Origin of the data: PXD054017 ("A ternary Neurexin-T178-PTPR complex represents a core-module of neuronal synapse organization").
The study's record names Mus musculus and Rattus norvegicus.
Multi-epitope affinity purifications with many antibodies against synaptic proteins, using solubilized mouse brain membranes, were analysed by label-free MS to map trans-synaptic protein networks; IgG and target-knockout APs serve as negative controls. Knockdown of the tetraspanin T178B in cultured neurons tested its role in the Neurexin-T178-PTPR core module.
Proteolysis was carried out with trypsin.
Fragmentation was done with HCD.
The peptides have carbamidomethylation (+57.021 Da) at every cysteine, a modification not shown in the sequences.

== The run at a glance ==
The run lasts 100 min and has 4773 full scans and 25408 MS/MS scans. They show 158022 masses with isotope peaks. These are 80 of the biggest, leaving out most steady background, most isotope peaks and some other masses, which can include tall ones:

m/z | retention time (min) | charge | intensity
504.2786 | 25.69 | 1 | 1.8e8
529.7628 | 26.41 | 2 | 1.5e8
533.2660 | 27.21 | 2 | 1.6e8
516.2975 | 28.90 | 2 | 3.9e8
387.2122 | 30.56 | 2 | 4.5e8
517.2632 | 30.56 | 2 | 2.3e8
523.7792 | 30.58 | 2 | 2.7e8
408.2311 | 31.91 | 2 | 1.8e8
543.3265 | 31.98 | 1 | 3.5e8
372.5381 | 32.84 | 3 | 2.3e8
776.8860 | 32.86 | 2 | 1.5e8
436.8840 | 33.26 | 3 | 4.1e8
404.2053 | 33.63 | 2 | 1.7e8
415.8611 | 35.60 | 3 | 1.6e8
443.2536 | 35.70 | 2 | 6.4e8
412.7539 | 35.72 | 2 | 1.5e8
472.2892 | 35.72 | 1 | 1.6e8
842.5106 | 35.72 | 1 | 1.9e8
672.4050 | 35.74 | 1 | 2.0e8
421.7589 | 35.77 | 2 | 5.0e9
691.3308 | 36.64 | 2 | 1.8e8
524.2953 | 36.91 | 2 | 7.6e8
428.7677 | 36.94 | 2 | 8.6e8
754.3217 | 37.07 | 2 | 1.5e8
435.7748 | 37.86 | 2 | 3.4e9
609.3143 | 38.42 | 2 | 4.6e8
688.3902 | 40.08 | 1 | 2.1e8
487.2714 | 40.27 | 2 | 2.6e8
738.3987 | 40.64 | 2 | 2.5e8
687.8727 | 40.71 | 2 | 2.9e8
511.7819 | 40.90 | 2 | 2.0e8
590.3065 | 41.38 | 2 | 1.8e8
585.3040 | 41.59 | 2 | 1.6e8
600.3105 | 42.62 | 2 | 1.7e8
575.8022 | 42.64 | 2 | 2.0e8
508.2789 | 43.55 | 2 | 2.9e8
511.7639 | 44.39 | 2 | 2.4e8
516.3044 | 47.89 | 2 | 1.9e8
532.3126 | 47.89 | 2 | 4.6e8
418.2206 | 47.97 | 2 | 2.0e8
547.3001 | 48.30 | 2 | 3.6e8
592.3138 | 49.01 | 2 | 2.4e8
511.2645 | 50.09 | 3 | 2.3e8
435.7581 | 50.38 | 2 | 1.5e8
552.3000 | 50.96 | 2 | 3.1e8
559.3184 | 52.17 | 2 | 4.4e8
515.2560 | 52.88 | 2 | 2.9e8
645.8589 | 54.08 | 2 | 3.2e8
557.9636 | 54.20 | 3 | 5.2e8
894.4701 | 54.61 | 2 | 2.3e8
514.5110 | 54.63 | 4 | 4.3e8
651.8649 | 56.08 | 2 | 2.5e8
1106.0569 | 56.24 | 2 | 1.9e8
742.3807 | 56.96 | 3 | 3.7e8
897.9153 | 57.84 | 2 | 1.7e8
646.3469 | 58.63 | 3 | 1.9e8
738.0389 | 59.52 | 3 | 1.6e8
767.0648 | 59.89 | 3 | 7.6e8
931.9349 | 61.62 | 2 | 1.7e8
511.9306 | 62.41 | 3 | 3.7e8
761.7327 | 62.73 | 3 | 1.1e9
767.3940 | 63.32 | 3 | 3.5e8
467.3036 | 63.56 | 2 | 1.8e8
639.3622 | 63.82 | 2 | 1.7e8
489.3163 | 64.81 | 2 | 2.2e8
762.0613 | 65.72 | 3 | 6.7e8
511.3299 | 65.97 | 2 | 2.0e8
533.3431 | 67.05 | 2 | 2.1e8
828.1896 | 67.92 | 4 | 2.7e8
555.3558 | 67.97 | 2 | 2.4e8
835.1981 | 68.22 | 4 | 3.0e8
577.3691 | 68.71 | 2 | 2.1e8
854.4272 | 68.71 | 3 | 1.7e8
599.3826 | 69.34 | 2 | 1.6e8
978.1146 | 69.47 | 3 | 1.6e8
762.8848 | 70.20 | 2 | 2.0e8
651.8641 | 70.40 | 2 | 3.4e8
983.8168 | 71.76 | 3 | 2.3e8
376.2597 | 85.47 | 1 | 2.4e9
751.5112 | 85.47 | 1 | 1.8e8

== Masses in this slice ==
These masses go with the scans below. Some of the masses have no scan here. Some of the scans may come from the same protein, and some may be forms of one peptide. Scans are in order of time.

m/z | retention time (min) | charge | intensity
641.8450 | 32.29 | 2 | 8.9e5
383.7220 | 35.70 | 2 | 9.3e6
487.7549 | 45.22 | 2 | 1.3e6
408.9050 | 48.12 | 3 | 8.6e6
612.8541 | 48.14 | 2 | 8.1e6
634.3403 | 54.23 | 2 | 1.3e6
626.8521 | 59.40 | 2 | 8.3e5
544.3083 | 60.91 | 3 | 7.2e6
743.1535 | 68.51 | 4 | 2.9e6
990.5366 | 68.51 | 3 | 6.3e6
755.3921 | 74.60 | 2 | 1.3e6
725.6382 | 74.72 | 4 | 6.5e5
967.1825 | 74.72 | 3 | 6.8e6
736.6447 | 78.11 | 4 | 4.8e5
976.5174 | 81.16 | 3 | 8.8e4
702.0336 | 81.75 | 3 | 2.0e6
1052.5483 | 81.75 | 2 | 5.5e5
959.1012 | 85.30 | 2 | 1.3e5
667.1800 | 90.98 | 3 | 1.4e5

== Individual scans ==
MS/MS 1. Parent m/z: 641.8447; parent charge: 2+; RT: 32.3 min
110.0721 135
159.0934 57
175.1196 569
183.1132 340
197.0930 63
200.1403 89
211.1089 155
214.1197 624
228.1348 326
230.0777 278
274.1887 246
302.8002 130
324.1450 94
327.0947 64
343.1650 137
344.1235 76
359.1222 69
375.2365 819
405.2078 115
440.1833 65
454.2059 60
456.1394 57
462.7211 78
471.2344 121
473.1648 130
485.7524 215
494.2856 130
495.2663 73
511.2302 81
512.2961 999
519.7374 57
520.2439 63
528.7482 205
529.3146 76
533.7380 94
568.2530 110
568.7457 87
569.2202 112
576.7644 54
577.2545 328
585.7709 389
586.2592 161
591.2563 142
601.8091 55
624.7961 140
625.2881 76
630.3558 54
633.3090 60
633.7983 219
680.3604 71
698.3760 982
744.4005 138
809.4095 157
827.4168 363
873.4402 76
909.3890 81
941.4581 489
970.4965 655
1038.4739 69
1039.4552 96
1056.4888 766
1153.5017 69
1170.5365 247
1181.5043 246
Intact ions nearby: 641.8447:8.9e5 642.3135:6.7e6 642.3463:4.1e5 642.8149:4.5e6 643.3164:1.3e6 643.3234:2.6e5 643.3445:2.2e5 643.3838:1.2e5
Peak labels: 175.1196 is y1, 197.0930 is b2-NH3, 214.1197 is b2, 485.7524 is y9^2, 529.3146 is y5, 630.3558 is y6, 744.4005 is y7, 873.4402 is y8, 970.4965 is y9
Matches: {"VNVPENTPVGTR": "very high, 99%"}
Likely co-fragmented peptide: LNDNEWHTVR, 2+, precursor 642.31. Ions: 228.1348 is b2, 274.1887 is y2, 375.2365 is y3, 512.2961 is y4, 698.3760 is y5, 827.4168 is y6, 909.3890 is b7, 941.4581 is y7, 1056.4888 is y8, 1170.5365 is y9

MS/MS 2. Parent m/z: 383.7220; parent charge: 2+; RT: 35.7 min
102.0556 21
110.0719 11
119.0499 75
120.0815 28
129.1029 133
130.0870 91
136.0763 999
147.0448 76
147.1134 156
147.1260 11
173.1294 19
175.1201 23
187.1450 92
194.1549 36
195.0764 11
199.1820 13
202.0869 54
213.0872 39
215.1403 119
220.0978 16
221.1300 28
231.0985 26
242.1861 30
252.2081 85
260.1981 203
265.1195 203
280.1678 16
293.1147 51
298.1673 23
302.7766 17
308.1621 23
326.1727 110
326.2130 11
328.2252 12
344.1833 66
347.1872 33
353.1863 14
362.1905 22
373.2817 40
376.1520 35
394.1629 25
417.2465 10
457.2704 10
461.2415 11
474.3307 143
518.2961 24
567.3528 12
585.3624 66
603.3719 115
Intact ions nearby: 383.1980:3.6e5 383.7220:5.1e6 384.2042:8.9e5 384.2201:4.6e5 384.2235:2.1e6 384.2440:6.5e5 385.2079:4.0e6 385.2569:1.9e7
Peak labels: nothing assigned
Matches: no confident match

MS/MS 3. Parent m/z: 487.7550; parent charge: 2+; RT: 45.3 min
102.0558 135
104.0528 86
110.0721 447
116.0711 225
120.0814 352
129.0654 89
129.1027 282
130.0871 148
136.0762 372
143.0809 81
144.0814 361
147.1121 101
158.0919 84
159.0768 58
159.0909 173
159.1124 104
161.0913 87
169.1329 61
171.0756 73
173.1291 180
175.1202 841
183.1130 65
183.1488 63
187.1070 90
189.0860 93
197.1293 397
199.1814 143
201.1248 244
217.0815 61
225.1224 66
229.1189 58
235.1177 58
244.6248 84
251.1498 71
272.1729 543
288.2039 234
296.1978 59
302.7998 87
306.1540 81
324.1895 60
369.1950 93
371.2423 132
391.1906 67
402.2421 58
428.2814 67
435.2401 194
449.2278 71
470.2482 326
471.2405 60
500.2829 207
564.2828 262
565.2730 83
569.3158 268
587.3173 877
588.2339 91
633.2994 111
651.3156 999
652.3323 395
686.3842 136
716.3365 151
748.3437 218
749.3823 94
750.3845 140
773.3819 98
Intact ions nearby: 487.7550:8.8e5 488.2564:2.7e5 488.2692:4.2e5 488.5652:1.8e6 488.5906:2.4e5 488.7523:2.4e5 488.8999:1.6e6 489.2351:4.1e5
Peak labels: 102.0558 is immonium E, 104.0528 is immonium M, 158.0919 is y1-NH3, 175.1202 is y1, 197.1293 is a2, 225.1224 is b2, 288.2039 is y2, 296.1978 is a3, 324.1895 is b3, 371.2423 is y3-CH4SO, 435.2401 is y3, 500.2829 is y4-CH4SO, 564.2828 is y4, 587.3173 is y5-CH4SO, 633.2994 is y5-H2O, 651.3156 is y5, 686.3842 is y6-CH4SO, 750.3845 is y6
Matches: {"(-17.03)-QIVSEM(+15.99)LR": "very high, 99%"}

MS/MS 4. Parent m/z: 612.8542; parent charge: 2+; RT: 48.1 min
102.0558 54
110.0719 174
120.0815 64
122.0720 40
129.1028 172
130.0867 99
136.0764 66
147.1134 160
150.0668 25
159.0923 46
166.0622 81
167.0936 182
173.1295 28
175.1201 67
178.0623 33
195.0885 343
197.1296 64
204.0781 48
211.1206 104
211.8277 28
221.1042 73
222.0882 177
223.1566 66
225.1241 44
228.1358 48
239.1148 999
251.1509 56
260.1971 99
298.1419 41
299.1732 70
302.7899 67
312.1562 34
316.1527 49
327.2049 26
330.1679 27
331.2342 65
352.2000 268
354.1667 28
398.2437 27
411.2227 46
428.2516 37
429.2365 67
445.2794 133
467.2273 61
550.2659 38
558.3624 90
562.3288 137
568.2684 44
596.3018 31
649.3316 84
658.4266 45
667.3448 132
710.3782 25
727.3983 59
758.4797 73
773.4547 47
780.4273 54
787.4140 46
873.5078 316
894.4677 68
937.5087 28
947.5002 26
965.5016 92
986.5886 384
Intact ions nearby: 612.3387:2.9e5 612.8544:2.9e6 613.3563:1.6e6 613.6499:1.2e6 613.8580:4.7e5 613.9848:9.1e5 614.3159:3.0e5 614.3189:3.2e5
Peak labels: 110.0719 is immonium H, 129.1028 is y1-H2O, 130.0867 is y1-NH3, 147.1134 is y1, 211.1206 is a2, 221.1042 is b2-H2O, 223.1566 is int HI-CO, 228.1358 is int IN, 239.1148 is b2, 251.1509 is int HI, 260.1971 is y2, 298.1419 is int DTV-H2O, 299.1732 is int INA, 312.1562 is int IDT-H2O, 316.1527 is int DTV, 327.2049 is int VIN, 330.1679 is int IDT, 331.2342 is y3, 352.2000 is b3, 398.2437 is int VINA, 428.2516 is y4-NH3, 429.2365 is int IDTV, 445.2794 is y4, 467.2273 is b4, 550.2659 is b5-H2O, 558.3624 is y5, 562.3288 is y10^2, 568.2684 is b5, 649.3316 is b6-H2O, 667.3448 is b6, 758.4797 is y7, 780.4273 is b7, 873.5078 is y8, 894.4677 is b8, 937.5087 is a9, 947.5002 is b9-H2O, 965.5016 is b9, 986.5886 is y9
Matches: {"THIDTVINALK": "very high, 99%"}

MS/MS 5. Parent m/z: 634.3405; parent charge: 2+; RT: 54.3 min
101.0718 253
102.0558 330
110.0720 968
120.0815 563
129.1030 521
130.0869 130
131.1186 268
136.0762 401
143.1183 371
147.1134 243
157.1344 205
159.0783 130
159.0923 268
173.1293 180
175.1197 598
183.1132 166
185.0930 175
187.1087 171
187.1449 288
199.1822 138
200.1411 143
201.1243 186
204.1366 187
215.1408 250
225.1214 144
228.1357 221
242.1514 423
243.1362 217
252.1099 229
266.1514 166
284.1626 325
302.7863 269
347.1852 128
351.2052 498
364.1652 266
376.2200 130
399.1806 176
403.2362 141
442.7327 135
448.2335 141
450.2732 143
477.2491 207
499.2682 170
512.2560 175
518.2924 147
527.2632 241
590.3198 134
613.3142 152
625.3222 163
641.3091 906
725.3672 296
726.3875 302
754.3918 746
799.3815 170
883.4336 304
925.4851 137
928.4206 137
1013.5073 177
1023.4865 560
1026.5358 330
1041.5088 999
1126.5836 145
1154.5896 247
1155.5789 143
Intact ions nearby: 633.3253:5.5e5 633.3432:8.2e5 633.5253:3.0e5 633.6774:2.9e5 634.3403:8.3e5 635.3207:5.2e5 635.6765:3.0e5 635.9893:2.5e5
Peak labels: 101.0718 is immonium Q, 120.0815 is immonium F, 129.1030 is y1-H2O, 130.0869 is y1-NH3, 147.1134 is y1, 187.1087 is y2-NH3, 204.1366 is y2, 225.1214 is b2-NH3, 242.1514 is b2, 364.1652 is y3, 477.2491 is y4, 725.3672 is y6, 925.4851 is y8, 1026.5358 is y9, 1154.5896 is y10
Matches: {"IQTSITFLCGK": "very high, 99%"}

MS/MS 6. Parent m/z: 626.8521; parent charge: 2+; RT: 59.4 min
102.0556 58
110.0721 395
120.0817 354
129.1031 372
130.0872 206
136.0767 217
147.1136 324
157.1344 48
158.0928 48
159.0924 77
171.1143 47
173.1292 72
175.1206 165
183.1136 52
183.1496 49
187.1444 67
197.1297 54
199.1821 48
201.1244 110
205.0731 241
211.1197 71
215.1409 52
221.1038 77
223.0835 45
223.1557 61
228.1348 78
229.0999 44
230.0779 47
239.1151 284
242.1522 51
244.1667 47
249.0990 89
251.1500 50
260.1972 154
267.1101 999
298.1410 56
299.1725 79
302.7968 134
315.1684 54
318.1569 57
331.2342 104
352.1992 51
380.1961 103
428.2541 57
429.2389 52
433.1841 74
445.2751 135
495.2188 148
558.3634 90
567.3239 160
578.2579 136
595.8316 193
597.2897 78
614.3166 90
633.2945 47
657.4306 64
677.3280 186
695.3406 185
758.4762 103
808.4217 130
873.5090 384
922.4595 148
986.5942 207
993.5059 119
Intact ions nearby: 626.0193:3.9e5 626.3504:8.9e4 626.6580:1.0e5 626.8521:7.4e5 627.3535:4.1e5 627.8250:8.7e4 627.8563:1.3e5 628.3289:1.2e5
Compared with scan 4, this peptide measures about 28.00 Da heavier. Recurring here: scan 4's y1, y2, y3, y4, y5, y7, y8 and y9. Moved by the same mass: scan 4's b2 to 267.1101, b3 to 380.1961, b4 to 495.2188, b6 to 695.3406, b7 to 808.4217.
Peak labels: 102.0556 is a1, 110.0721 is immonium H, 129.1031 is y1-H2O, 130.0872 is y1-NH3, 147.1136 is y1, 173.1292 is int TV-CO, 183.1136 is int TV-H2O, 201.1244 is int TV, 223.1557 is int HI-CO, 228.1348 is int IN, 239.1151 is a2, 249.0990 is b2-H2O, 251.1500 is int HI, 260.1972 is y2, 267.1101 is b2, 299.1725 is int INA, 331.2342 is y3, 352.1992 is a3, 380.1961 is b3, 428.2541 is y4-NH3, 429.2389 is int IDTV, 445.2751 is y4, 495.2188 is b4, 558.3634 is y5, 578.2579 is b5-H2O, 657.4306 is y6, 677.3280 is b6-H2O, 695.3406 is b6, 758.4762 is y7, 808.4217 is b7, 873.5090 is y8, 922.4595 is b8, 986.5942 is y9, 993.5059 is b9
Matches: {"(+27.99)-THIDTVINALK": "high, 85%"}

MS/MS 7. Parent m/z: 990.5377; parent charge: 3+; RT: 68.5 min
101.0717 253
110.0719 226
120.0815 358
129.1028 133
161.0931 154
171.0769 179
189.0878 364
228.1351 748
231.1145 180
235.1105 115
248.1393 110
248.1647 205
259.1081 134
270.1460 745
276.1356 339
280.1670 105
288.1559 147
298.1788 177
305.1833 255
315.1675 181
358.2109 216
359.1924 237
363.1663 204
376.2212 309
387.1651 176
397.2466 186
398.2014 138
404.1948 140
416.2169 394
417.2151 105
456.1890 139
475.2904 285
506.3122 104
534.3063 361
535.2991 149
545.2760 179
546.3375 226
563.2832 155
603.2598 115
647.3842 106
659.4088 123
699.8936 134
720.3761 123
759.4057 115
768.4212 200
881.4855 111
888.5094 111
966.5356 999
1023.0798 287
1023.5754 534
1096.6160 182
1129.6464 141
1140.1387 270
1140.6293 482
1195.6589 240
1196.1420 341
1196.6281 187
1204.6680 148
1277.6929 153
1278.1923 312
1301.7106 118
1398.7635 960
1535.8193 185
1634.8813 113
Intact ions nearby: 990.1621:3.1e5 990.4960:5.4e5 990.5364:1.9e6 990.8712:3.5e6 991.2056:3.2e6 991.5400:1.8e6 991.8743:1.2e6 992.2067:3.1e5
Peak labels: 101.0717 is immonium Q, 110.0719 is immonium H, 120.0815 is immonium F, 129.1028 is y1-H2O, 161.0931 is a2, 171.0769 is b2-H2O, 189.0878 is b2, 228.1351 is int VQ, 235.1105 is int SF, 248.1393 is int QF-CO, 248.1647 is y2, 270.1460 is b3-H2O, 276.1356 is int QF, 280.1670 is int PTV-H2O, 288.1559 is b3, 298.1788 is int PTV, 315.1675 is int SVQ, 358.2109 is y3-H2O, 359.1924 is y3-NH3, 363.1663 is int FQS, 376.2212 is y3, 397.2466 is int PTVV, 398.2014 is b4-H2O, 404.1948 is int QFQ, 416.2169 is b4, 475.2904 is y4, 534.3063 is int PTVVH, 545.2760 is b5-H2O, 563.2832 is b5, 659.4088 is y6, 699.8936 is y13^2, 759.4057 is y14-H2O^2, 768.4212 is y14^2, 888.5094 is y8, 966.5356 is y18^2, 1023.0798 is y19^2, 1023.5754 is y19^2 M+1, 1096.6160 is y20^2, 1129.6464 is y10, 1140.1387 is y21^2, 1195.6589 is y22-NH3^2, 1277.6929 is y23^2, 1278.1923 is y23^2 M+1, 1301.7106 is y12, 1398.7635 is y13, 1535.8193 is y14, 1634.8813 is y15
Matches: {"TSVQFQSFLPTVVHPGDLQTQLAVQTK": "very high, 99%"}

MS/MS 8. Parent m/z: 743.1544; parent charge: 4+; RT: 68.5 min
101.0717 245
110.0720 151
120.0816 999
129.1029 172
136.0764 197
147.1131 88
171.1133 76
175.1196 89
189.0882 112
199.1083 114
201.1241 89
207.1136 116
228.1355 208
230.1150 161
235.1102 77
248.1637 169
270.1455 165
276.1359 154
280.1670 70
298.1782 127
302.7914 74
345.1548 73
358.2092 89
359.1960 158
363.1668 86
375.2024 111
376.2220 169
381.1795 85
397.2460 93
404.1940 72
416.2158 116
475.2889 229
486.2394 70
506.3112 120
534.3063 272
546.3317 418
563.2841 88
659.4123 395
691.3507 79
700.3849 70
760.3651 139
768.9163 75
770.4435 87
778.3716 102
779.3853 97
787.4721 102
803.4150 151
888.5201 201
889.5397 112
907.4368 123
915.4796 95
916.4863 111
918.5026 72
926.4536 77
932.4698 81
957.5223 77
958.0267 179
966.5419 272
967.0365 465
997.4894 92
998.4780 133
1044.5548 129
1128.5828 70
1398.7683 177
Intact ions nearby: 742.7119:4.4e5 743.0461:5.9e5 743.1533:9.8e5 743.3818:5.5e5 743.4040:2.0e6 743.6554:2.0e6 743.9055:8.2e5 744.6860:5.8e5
The same neutral mass as scan 7, in a different charge state and at about the same time. Recurring here: scan 7's b5, y2, y3, y4, y6, y8, y13 and y18^2.
Peak labels: 101.0717 is immonium Q, 110.0720 is immonium H, 120.0816 is immonium F, 129.1029 is y1-H2O, 147.1131 is y1, 171.1133 is int AV, 189.0882 is b2, 199.1083 is int PT, 201.1241 is int TV, 207.1136 is int SF-CO, 228.1355 is int VQ, 230.1150 is int QT, 235.1102 is int SF, 248.1637 is y2, 270.1455 is b3-H2O, 276.1359 is int QF, 280.1670 is int PTV-H2O, 298.1782 is int PTV, 358.2092 is y3-H2O, 359.1960 is y3-NH3, 363.1668 is int FQS, 375.2024 is int VQF, 376.2220 is y3, 397.2460 is int PTVV, 404.1940 is int QFQ, 416.2158 is b4, 475.2889 is y4, 534.3063 is int PTVVH, 546.3317 is y5, 563.2841 is b5, 659.4123 is y6, 691.3507 is b6, 760.3651 is b7-H2O, 770.4435 is y7-NH3, 778.3716 is b7, 787.4721 is y7, 888.5201 is y8, 907.4368 is b8-H2O, 957.5223 is y18-H2O^2, 958.0267 is y18-NH3^2, 966.5419 is y18^2, 967.0365 is y18^2 M+1, 1398.7683 is y13
Matches: {"TSVQFQSFLPTVVHPGDLQTQLAVQTK": "very high, 99%"}

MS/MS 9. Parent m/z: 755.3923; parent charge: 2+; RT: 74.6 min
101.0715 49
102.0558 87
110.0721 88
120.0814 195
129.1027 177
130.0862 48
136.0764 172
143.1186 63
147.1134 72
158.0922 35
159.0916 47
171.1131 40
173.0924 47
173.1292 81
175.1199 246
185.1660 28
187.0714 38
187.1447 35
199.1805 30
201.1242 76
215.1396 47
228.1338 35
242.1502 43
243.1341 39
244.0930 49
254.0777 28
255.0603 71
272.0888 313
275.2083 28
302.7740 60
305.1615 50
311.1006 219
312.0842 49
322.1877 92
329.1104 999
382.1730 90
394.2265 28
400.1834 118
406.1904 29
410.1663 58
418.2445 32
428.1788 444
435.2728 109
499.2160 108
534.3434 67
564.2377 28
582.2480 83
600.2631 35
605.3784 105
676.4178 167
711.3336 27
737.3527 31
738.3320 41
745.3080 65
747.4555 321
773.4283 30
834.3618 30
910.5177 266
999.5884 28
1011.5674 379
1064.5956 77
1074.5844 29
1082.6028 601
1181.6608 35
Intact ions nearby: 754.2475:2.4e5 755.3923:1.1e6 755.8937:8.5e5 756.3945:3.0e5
Peak labels: nothing assigned
Matches: unassigned

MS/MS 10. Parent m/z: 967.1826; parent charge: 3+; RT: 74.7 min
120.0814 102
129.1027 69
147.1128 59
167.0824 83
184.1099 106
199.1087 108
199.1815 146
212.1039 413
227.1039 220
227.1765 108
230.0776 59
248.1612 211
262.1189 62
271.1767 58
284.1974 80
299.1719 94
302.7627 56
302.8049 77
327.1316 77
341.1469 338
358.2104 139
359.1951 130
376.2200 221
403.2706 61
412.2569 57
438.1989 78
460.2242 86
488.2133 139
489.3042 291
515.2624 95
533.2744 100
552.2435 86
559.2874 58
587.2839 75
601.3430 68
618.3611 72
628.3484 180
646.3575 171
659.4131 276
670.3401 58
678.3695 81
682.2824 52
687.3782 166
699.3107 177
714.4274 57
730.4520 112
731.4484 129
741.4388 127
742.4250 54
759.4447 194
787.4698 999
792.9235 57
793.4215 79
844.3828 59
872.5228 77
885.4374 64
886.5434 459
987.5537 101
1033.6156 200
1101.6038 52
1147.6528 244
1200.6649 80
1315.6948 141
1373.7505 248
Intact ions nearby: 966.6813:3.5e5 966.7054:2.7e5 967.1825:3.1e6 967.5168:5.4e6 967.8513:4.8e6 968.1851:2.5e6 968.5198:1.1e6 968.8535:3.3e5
Peak labels: 120.0814 is immonium F, 129.1027 is y1-H2O, 147.1128 is y1, 184.1099 is int PN-CO, 199.1087 is int PE-CO, 199.1815 is a2, 212.1039 is int PN, 227.1039 is int PE, 227.1765 is b2, 230.0776 is int DN, 248.1612 is y2, 262.1189 is int NF, 284.1974 is b3, 299.1719 is int GAGI, 327.1316 is int DPN, 341.1469 is int NPE, 358.2104 is y3-H2O, 359.1951 is y3-NH3, 376.2200 is y3, 412.2569 is int GIIQ, 438.1989 is int PNPE, 488.2133 is int PENF, 489.3042 is y4, 552.2435 is int PNPEN, 587.2839 is int PENFV, 618.3611 is a7, 628.3484 is b7-H2O, 646.3575 is b7, 659.4131 is y6, 678.3695 is y13-H2O^2, 687.3782 is y13^2, 699.3107 is int PNPENF, 730.4520 is y7, 731.4484 is a8, 741.4388 is b8-H2O, 759.4447 is b8, 787.4698 is y8, 792.9235 is y15^2, 793.4215 is y15^2 M+1, 872.5228 is b9, 886.5434 is y9, 987.5537 is b10, 1033.6156 is y10, 1101.6038 is b11, 1147.6528 is y11, 1200.6649 is b12, 1315.6948 is b13, 1373.7505 is y13
Matches: {"LLGFGSALLDNVDPNPENFVGAGIIQTK": "very high, 99%"}

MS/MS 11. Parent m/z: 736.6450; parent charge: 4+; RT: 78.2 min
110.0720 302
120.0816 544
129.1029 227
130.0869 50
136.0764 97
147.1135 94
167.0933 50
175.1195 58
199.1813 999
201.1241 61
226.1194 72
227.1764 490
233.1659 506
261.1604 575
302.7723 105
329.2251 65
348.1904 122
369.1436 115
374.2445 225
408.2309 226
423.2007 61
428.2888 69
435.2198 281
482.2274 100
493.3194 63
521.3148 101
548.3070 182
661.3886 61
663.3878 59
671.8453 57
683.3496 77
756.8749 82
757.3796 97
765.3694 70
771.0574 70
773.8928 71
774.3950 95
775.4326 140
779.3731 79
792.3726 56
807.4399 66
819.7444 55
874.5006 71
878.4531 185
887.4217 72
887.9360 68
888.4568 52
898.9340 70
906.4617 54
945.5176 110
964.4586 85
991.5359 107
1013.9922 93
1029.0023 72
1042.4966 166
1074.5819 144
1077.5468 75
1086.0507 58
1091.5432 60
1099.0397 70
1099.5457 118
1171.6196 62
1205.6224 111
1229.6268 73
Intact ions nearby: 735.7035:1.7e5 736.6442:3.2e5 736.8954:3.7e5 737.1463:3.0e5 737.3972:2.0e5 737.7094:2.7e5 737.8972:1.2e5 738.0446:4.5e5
Peak labels: 110.0720 is immonium H, 120.0816 is immonium F, 129.1029 is y1-H2O, 130.0869 is y1-NH3, 147.1135 is y1, 199.1813 is a2, 201.1241 is int LS, 227.1764 is b2, 261.1604 is y2, 348.1904 is y3, 374.2445 is b3, 408.2309 is int FIF, 423.2007 is int LGHD, 435.2198 is y4, 521.3148 is int LFIF, 548.3070 is y5, 661.3886 is y6, 671.8453 is y12^2, 765.3694 is y14-NH3^2, 773.8928 is y14^2, 774.3950 is y14^2 M+1, 775.4326 is y7, 819.7444 is y22^3, 874.5006 is y8, 887.9360 is y16^2, 906.4617 is y24^3, 1013.9922 is y18^2, 1042.4966 is y19^2, 1074.5819 is y10, 1099.0397 is y20^2, 1099.5457 is y20^2 M+1, 1205.6224 is y11
Matches: {"LLFIFLLGHDIDFGHMEAVNLLSSNK": "very high, 99%"}

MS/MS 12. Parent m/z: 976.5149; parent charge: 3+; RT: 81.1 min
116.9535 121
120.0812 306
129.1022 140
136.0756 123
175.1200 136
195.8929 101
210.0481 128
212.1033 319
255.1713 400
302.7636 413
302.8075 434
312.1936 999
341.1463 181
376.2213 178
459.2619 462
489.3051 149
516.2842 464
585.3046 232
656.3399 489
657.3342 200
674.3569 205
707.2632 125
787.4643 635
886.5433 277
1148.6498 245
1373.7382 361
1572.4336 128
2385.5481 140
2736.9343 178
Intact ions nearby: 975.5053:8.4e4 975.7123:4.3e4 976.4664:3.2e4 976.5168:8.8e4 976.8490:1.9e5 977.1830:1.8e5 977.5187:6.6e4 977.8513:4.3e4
Peak labels: 120.0812 is immonium F, 129.1022 is y1-H2O, 212.1033 is int PN, 255.1713 is b2, 312.1936 is b3, 341.1463 is int NPE, 376.2213 is y3, 459.2619 is b4, 489.3051 is y4, 516.2842 is b5, 585.3046 is b6-H2O, 656.3399 is b7-H2O, 674.3569 is b7, 787.4643 is y8, 886.5433 is y9, 1373.7382 is y13
Matches: {"(+27.99)-LLGFGSALLDNVDPNPENFVGAGIIQTK": "low, 40%"}

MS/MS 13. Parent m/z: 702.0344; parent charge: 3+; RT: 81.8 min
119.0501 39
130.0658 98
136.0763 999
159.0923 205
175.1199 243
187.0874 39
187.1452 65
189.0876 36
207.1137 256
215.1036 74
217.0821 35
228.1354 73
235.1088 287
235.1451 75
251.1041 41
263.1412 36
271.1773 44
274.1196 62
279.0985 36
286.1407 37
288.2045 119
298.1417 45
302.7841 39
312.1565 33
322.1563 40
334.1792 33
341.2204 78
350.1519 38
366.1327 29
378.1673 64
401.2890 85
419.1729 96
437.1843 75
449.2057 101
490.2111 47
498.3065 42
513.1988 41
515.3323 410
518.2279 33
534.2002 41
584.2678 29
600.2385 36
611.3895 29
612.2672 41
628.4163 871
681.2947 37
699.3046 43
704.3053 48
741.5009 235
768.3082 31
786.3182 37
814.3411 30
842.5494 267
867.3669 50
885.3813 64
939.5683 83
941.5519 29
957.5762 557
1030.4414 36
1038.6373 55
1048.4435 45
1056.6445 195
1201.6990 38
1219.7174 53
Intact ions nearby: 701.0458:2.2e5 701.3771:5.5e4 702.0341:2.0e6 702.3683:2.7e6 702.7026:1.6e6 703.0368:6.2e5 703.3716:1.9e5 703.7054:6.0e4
Peak labels: 136.0763 is immonium Y, 159.0923 is immonium W, 175.1199 is y1, 189.0876 is int DT-CO, 207.1137 is a2, 215.1036 is int VD, 217.0821 is int DT, 228.1354 is int LN, 235.1088 is b2, 235.1451 is int YV-CO, 251.1041 is int YS, 263.1412 is int YV, 271.1773 is y2-NH3, 274.1196 is int SW, 279.0985 is int DY, 286.1407 is int AVD, 288.2045 is y2, 322.1563 is int WY-CO, 334.1792 is b3, 341.2204 is int ILN, 350.1519 is int WY, 366.1327 is int DYS, 378.1673 is int VDY, 401.2890 is y3, 419.1729 is int YSW-H2O, 437.1843 is int YSW, 449.2057 is b4, 498.3065 is y4-NH3, 515.3323 is y4, 611.3895 is y5-NH3, 612.2672 is b5, 628.4163 is y5, 681.2947 is b6-H2O, 699.3046 is b6, 741.5009 is y6, 842.5494 is y7, 867.3669 is b7-H2O, 885.3813 is b7, 939.5683 is y8-H2O, 957.5762 is y8, 1030.4414 is b8-H2O, 1038.6373 is y9-H2O, 1048.4435 is b8, 1056.6445 is y9, 1201.6990 is y10-H2O, 1219.7174 is y10
Matches: {"YAVDYSWYVDTILNLIR": "very high, 99%"}

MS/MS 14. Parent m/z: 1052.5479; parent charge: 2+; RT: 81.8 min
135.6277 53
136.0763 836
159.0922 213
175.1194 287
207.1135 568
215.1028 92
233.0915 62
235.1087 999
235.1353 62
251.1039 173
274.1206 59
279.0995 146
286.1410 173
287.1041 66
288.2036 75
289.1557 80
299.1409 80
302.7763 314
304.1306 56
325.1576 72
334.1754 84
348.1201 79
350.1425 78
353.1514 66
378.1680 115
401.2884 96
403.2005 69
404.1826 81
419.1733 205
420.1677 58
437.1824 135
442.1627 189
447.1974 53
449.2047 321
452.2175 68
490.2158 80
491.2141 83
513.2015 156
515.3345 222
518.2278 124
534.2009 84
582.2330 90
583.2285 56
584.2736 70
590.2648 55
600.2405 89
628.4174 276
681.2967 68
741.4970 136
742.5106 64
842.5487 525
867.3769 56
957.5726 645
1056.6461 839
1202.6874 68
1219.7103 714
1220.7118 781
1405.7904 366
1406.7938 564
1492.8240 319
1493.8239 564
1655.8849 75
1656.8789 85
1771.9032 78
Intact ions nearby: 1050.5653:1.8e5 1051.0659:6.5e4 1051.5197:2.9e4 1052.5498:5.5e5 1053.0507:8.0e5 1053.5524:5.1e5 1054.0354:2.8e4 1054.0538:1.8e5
The same neutral mass as scan 13, in a different charge state and at about the same time. Shared peaks include that scan's y3, y4, y5, y6, y7, y8, y9 and y10.
Peak labels: 136.0763 is immonium Y, 159.0922 is immonium W, 175.1194 is y1, 207.1135 is a2, 215.1028 is int VD, 233.0915 is int YS-H2O, 235.1087 is b2, 251.1039 is int YS, 274.1206 is int SW, 279.0995 is int DY, 286.1410 is int AVD, 288.2036 is y2, 334.1754 is b3, 378.1680 is int VDY, 401.2884 is y3, 419.1733 is int YSW-H2O, 437.1824 is int YSW, 449.2047 is b4, 515.3345 is y4, 628.4174 is y5, 681.2967 is b6-H2O, 741.4970 is y6, 842.5487 is y7, 867.3769 is b7-H2O, 957.5726 is y8, 1056.6461 is y9, 1202.6874 is y10-NH3, 1219.7103 is y10, 1220.7118 is y10 M+1, 1405.7904 is y11, 1406.7938 is y11 M+1, 1492.8240 is y12, 1493.8239 is y12 M+1, 1655.8849 is y13, 1656.8789 is y13 M+1
Matches: {"YAVDYSWYVDTILNLIR": "very high, 99%"}

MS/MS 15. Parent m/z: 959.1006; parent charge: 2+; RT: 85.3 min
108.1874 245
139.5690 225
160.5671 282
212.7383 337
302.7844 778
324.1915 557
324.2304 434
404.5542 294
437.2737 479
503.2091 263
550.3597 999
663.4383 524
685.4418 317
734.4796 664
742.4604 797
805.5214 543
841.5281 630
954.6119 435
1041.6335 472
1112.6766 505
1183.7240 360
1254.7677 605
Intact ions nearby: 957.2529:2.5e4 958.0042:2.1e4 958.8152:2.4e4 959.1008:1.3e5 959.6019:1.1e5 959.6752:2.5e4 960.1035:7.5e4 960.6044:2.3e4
Peak labels: 324.1915 is b3, 324.2304 is int PIL, 437.2737 is b4, 550.3597 is b5, 663.4383 is b6, 685.4418 is y7, 734.4796 is b7, 742.4604 is y8, 805.5214 is b8, 841.5281 is y9, 954.6119 is y10, 1041.6335 is y11, 1112.6766 is y12, 1183.7240 is y13, 1254.7677 is y14
Matches: {"(+27.99)-VVPILLAAASLVGGGLVALR": "high, 90%"}

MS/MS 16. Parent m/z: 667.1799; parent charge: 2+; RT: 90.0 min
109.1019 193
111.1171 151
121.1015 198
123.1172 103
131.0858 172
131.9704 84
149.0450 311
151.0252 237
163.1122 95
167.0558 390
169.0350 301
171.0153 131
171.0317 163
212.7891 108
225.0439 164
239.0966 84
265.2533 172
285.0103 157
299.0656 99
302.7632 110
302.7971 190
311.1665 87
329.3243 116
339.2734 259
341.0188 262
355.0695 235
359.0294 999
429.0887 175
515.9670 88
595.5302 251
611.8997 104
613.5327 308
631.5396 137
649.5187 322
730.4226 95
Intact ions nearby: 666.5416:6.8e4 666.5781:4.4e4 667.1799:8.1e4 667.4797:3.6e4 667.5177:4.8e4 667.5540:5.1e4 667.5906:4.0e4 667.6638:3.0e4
Peak labels: nothing assigned
Matches: unidentified

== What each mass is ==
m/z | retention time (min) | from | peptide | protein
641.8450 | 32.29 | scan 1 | VNVPENTPVGTR | Pcdhga5
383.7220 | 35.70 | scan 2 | no label | -
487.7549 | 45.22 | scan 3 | (-17.03)-QIVSEM(+15.99)LR | Ap2a1
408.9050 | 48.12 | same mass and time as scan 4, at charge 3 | THIDTVINALK | Ap2a1
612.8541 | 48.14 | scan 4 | THIDTVINALK | Ap2a1
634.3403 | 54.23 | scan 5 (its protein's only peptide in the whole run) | IQTSITFLCGK | Igf2r (rests on one peptide)
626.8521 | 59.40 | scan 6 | (+27.99)-THIDTVINALK | Ap2a1
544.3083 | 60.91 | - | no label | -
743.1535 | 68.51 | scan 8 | TSVQFQSFLPTVVHPGDLQTQLAVQTK | Ap2a1
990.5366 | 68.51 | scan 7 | TSVQFQSFLPTVVHPGDLQTQLAVQTK | Ap2a1
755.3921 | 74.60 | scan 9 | no label | -
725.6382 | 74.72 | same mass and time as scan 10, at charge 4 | LLGFGSALLDNVDPNPENFVGAGIIQTK | Ap2a1
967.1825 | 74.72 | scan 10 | LLGFGSALLDNVDPNPENFVGAGIIQTK | Ap2a1
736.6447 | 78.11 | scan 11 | LLFIFLLGHDIDFGHMEAVNLLSSNK | Ap2a1
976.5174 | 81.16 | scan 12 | (+27.99)-LLGFGSALLDNVDPNPENFVGAGIIQTK (only a guess) | Ap2a1, if the peptide is right
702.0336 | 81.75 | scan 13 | YAVDYSWYVDTILNLIR | Ap2a1
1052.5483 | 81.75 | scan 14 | YAVDYSWYVDTILNLIR | Ap2a1
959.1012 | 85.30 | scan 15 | (+27.99)-VVPILLAAASLVGGGLVALR | Sv2b
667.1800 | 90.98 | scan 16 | no label | -

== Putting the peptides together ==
- Scans 3, 4, 6, 10, 11, 13 and 14: 5 peptides of AP-2 complex subunit alpha-1 (Ap2a1, P17426, Mus musculus). These scans cover residues 62-87, 368-378, 404-411, 435-451 and 908-935 of its 977 residues. Scan 12 may belong here too.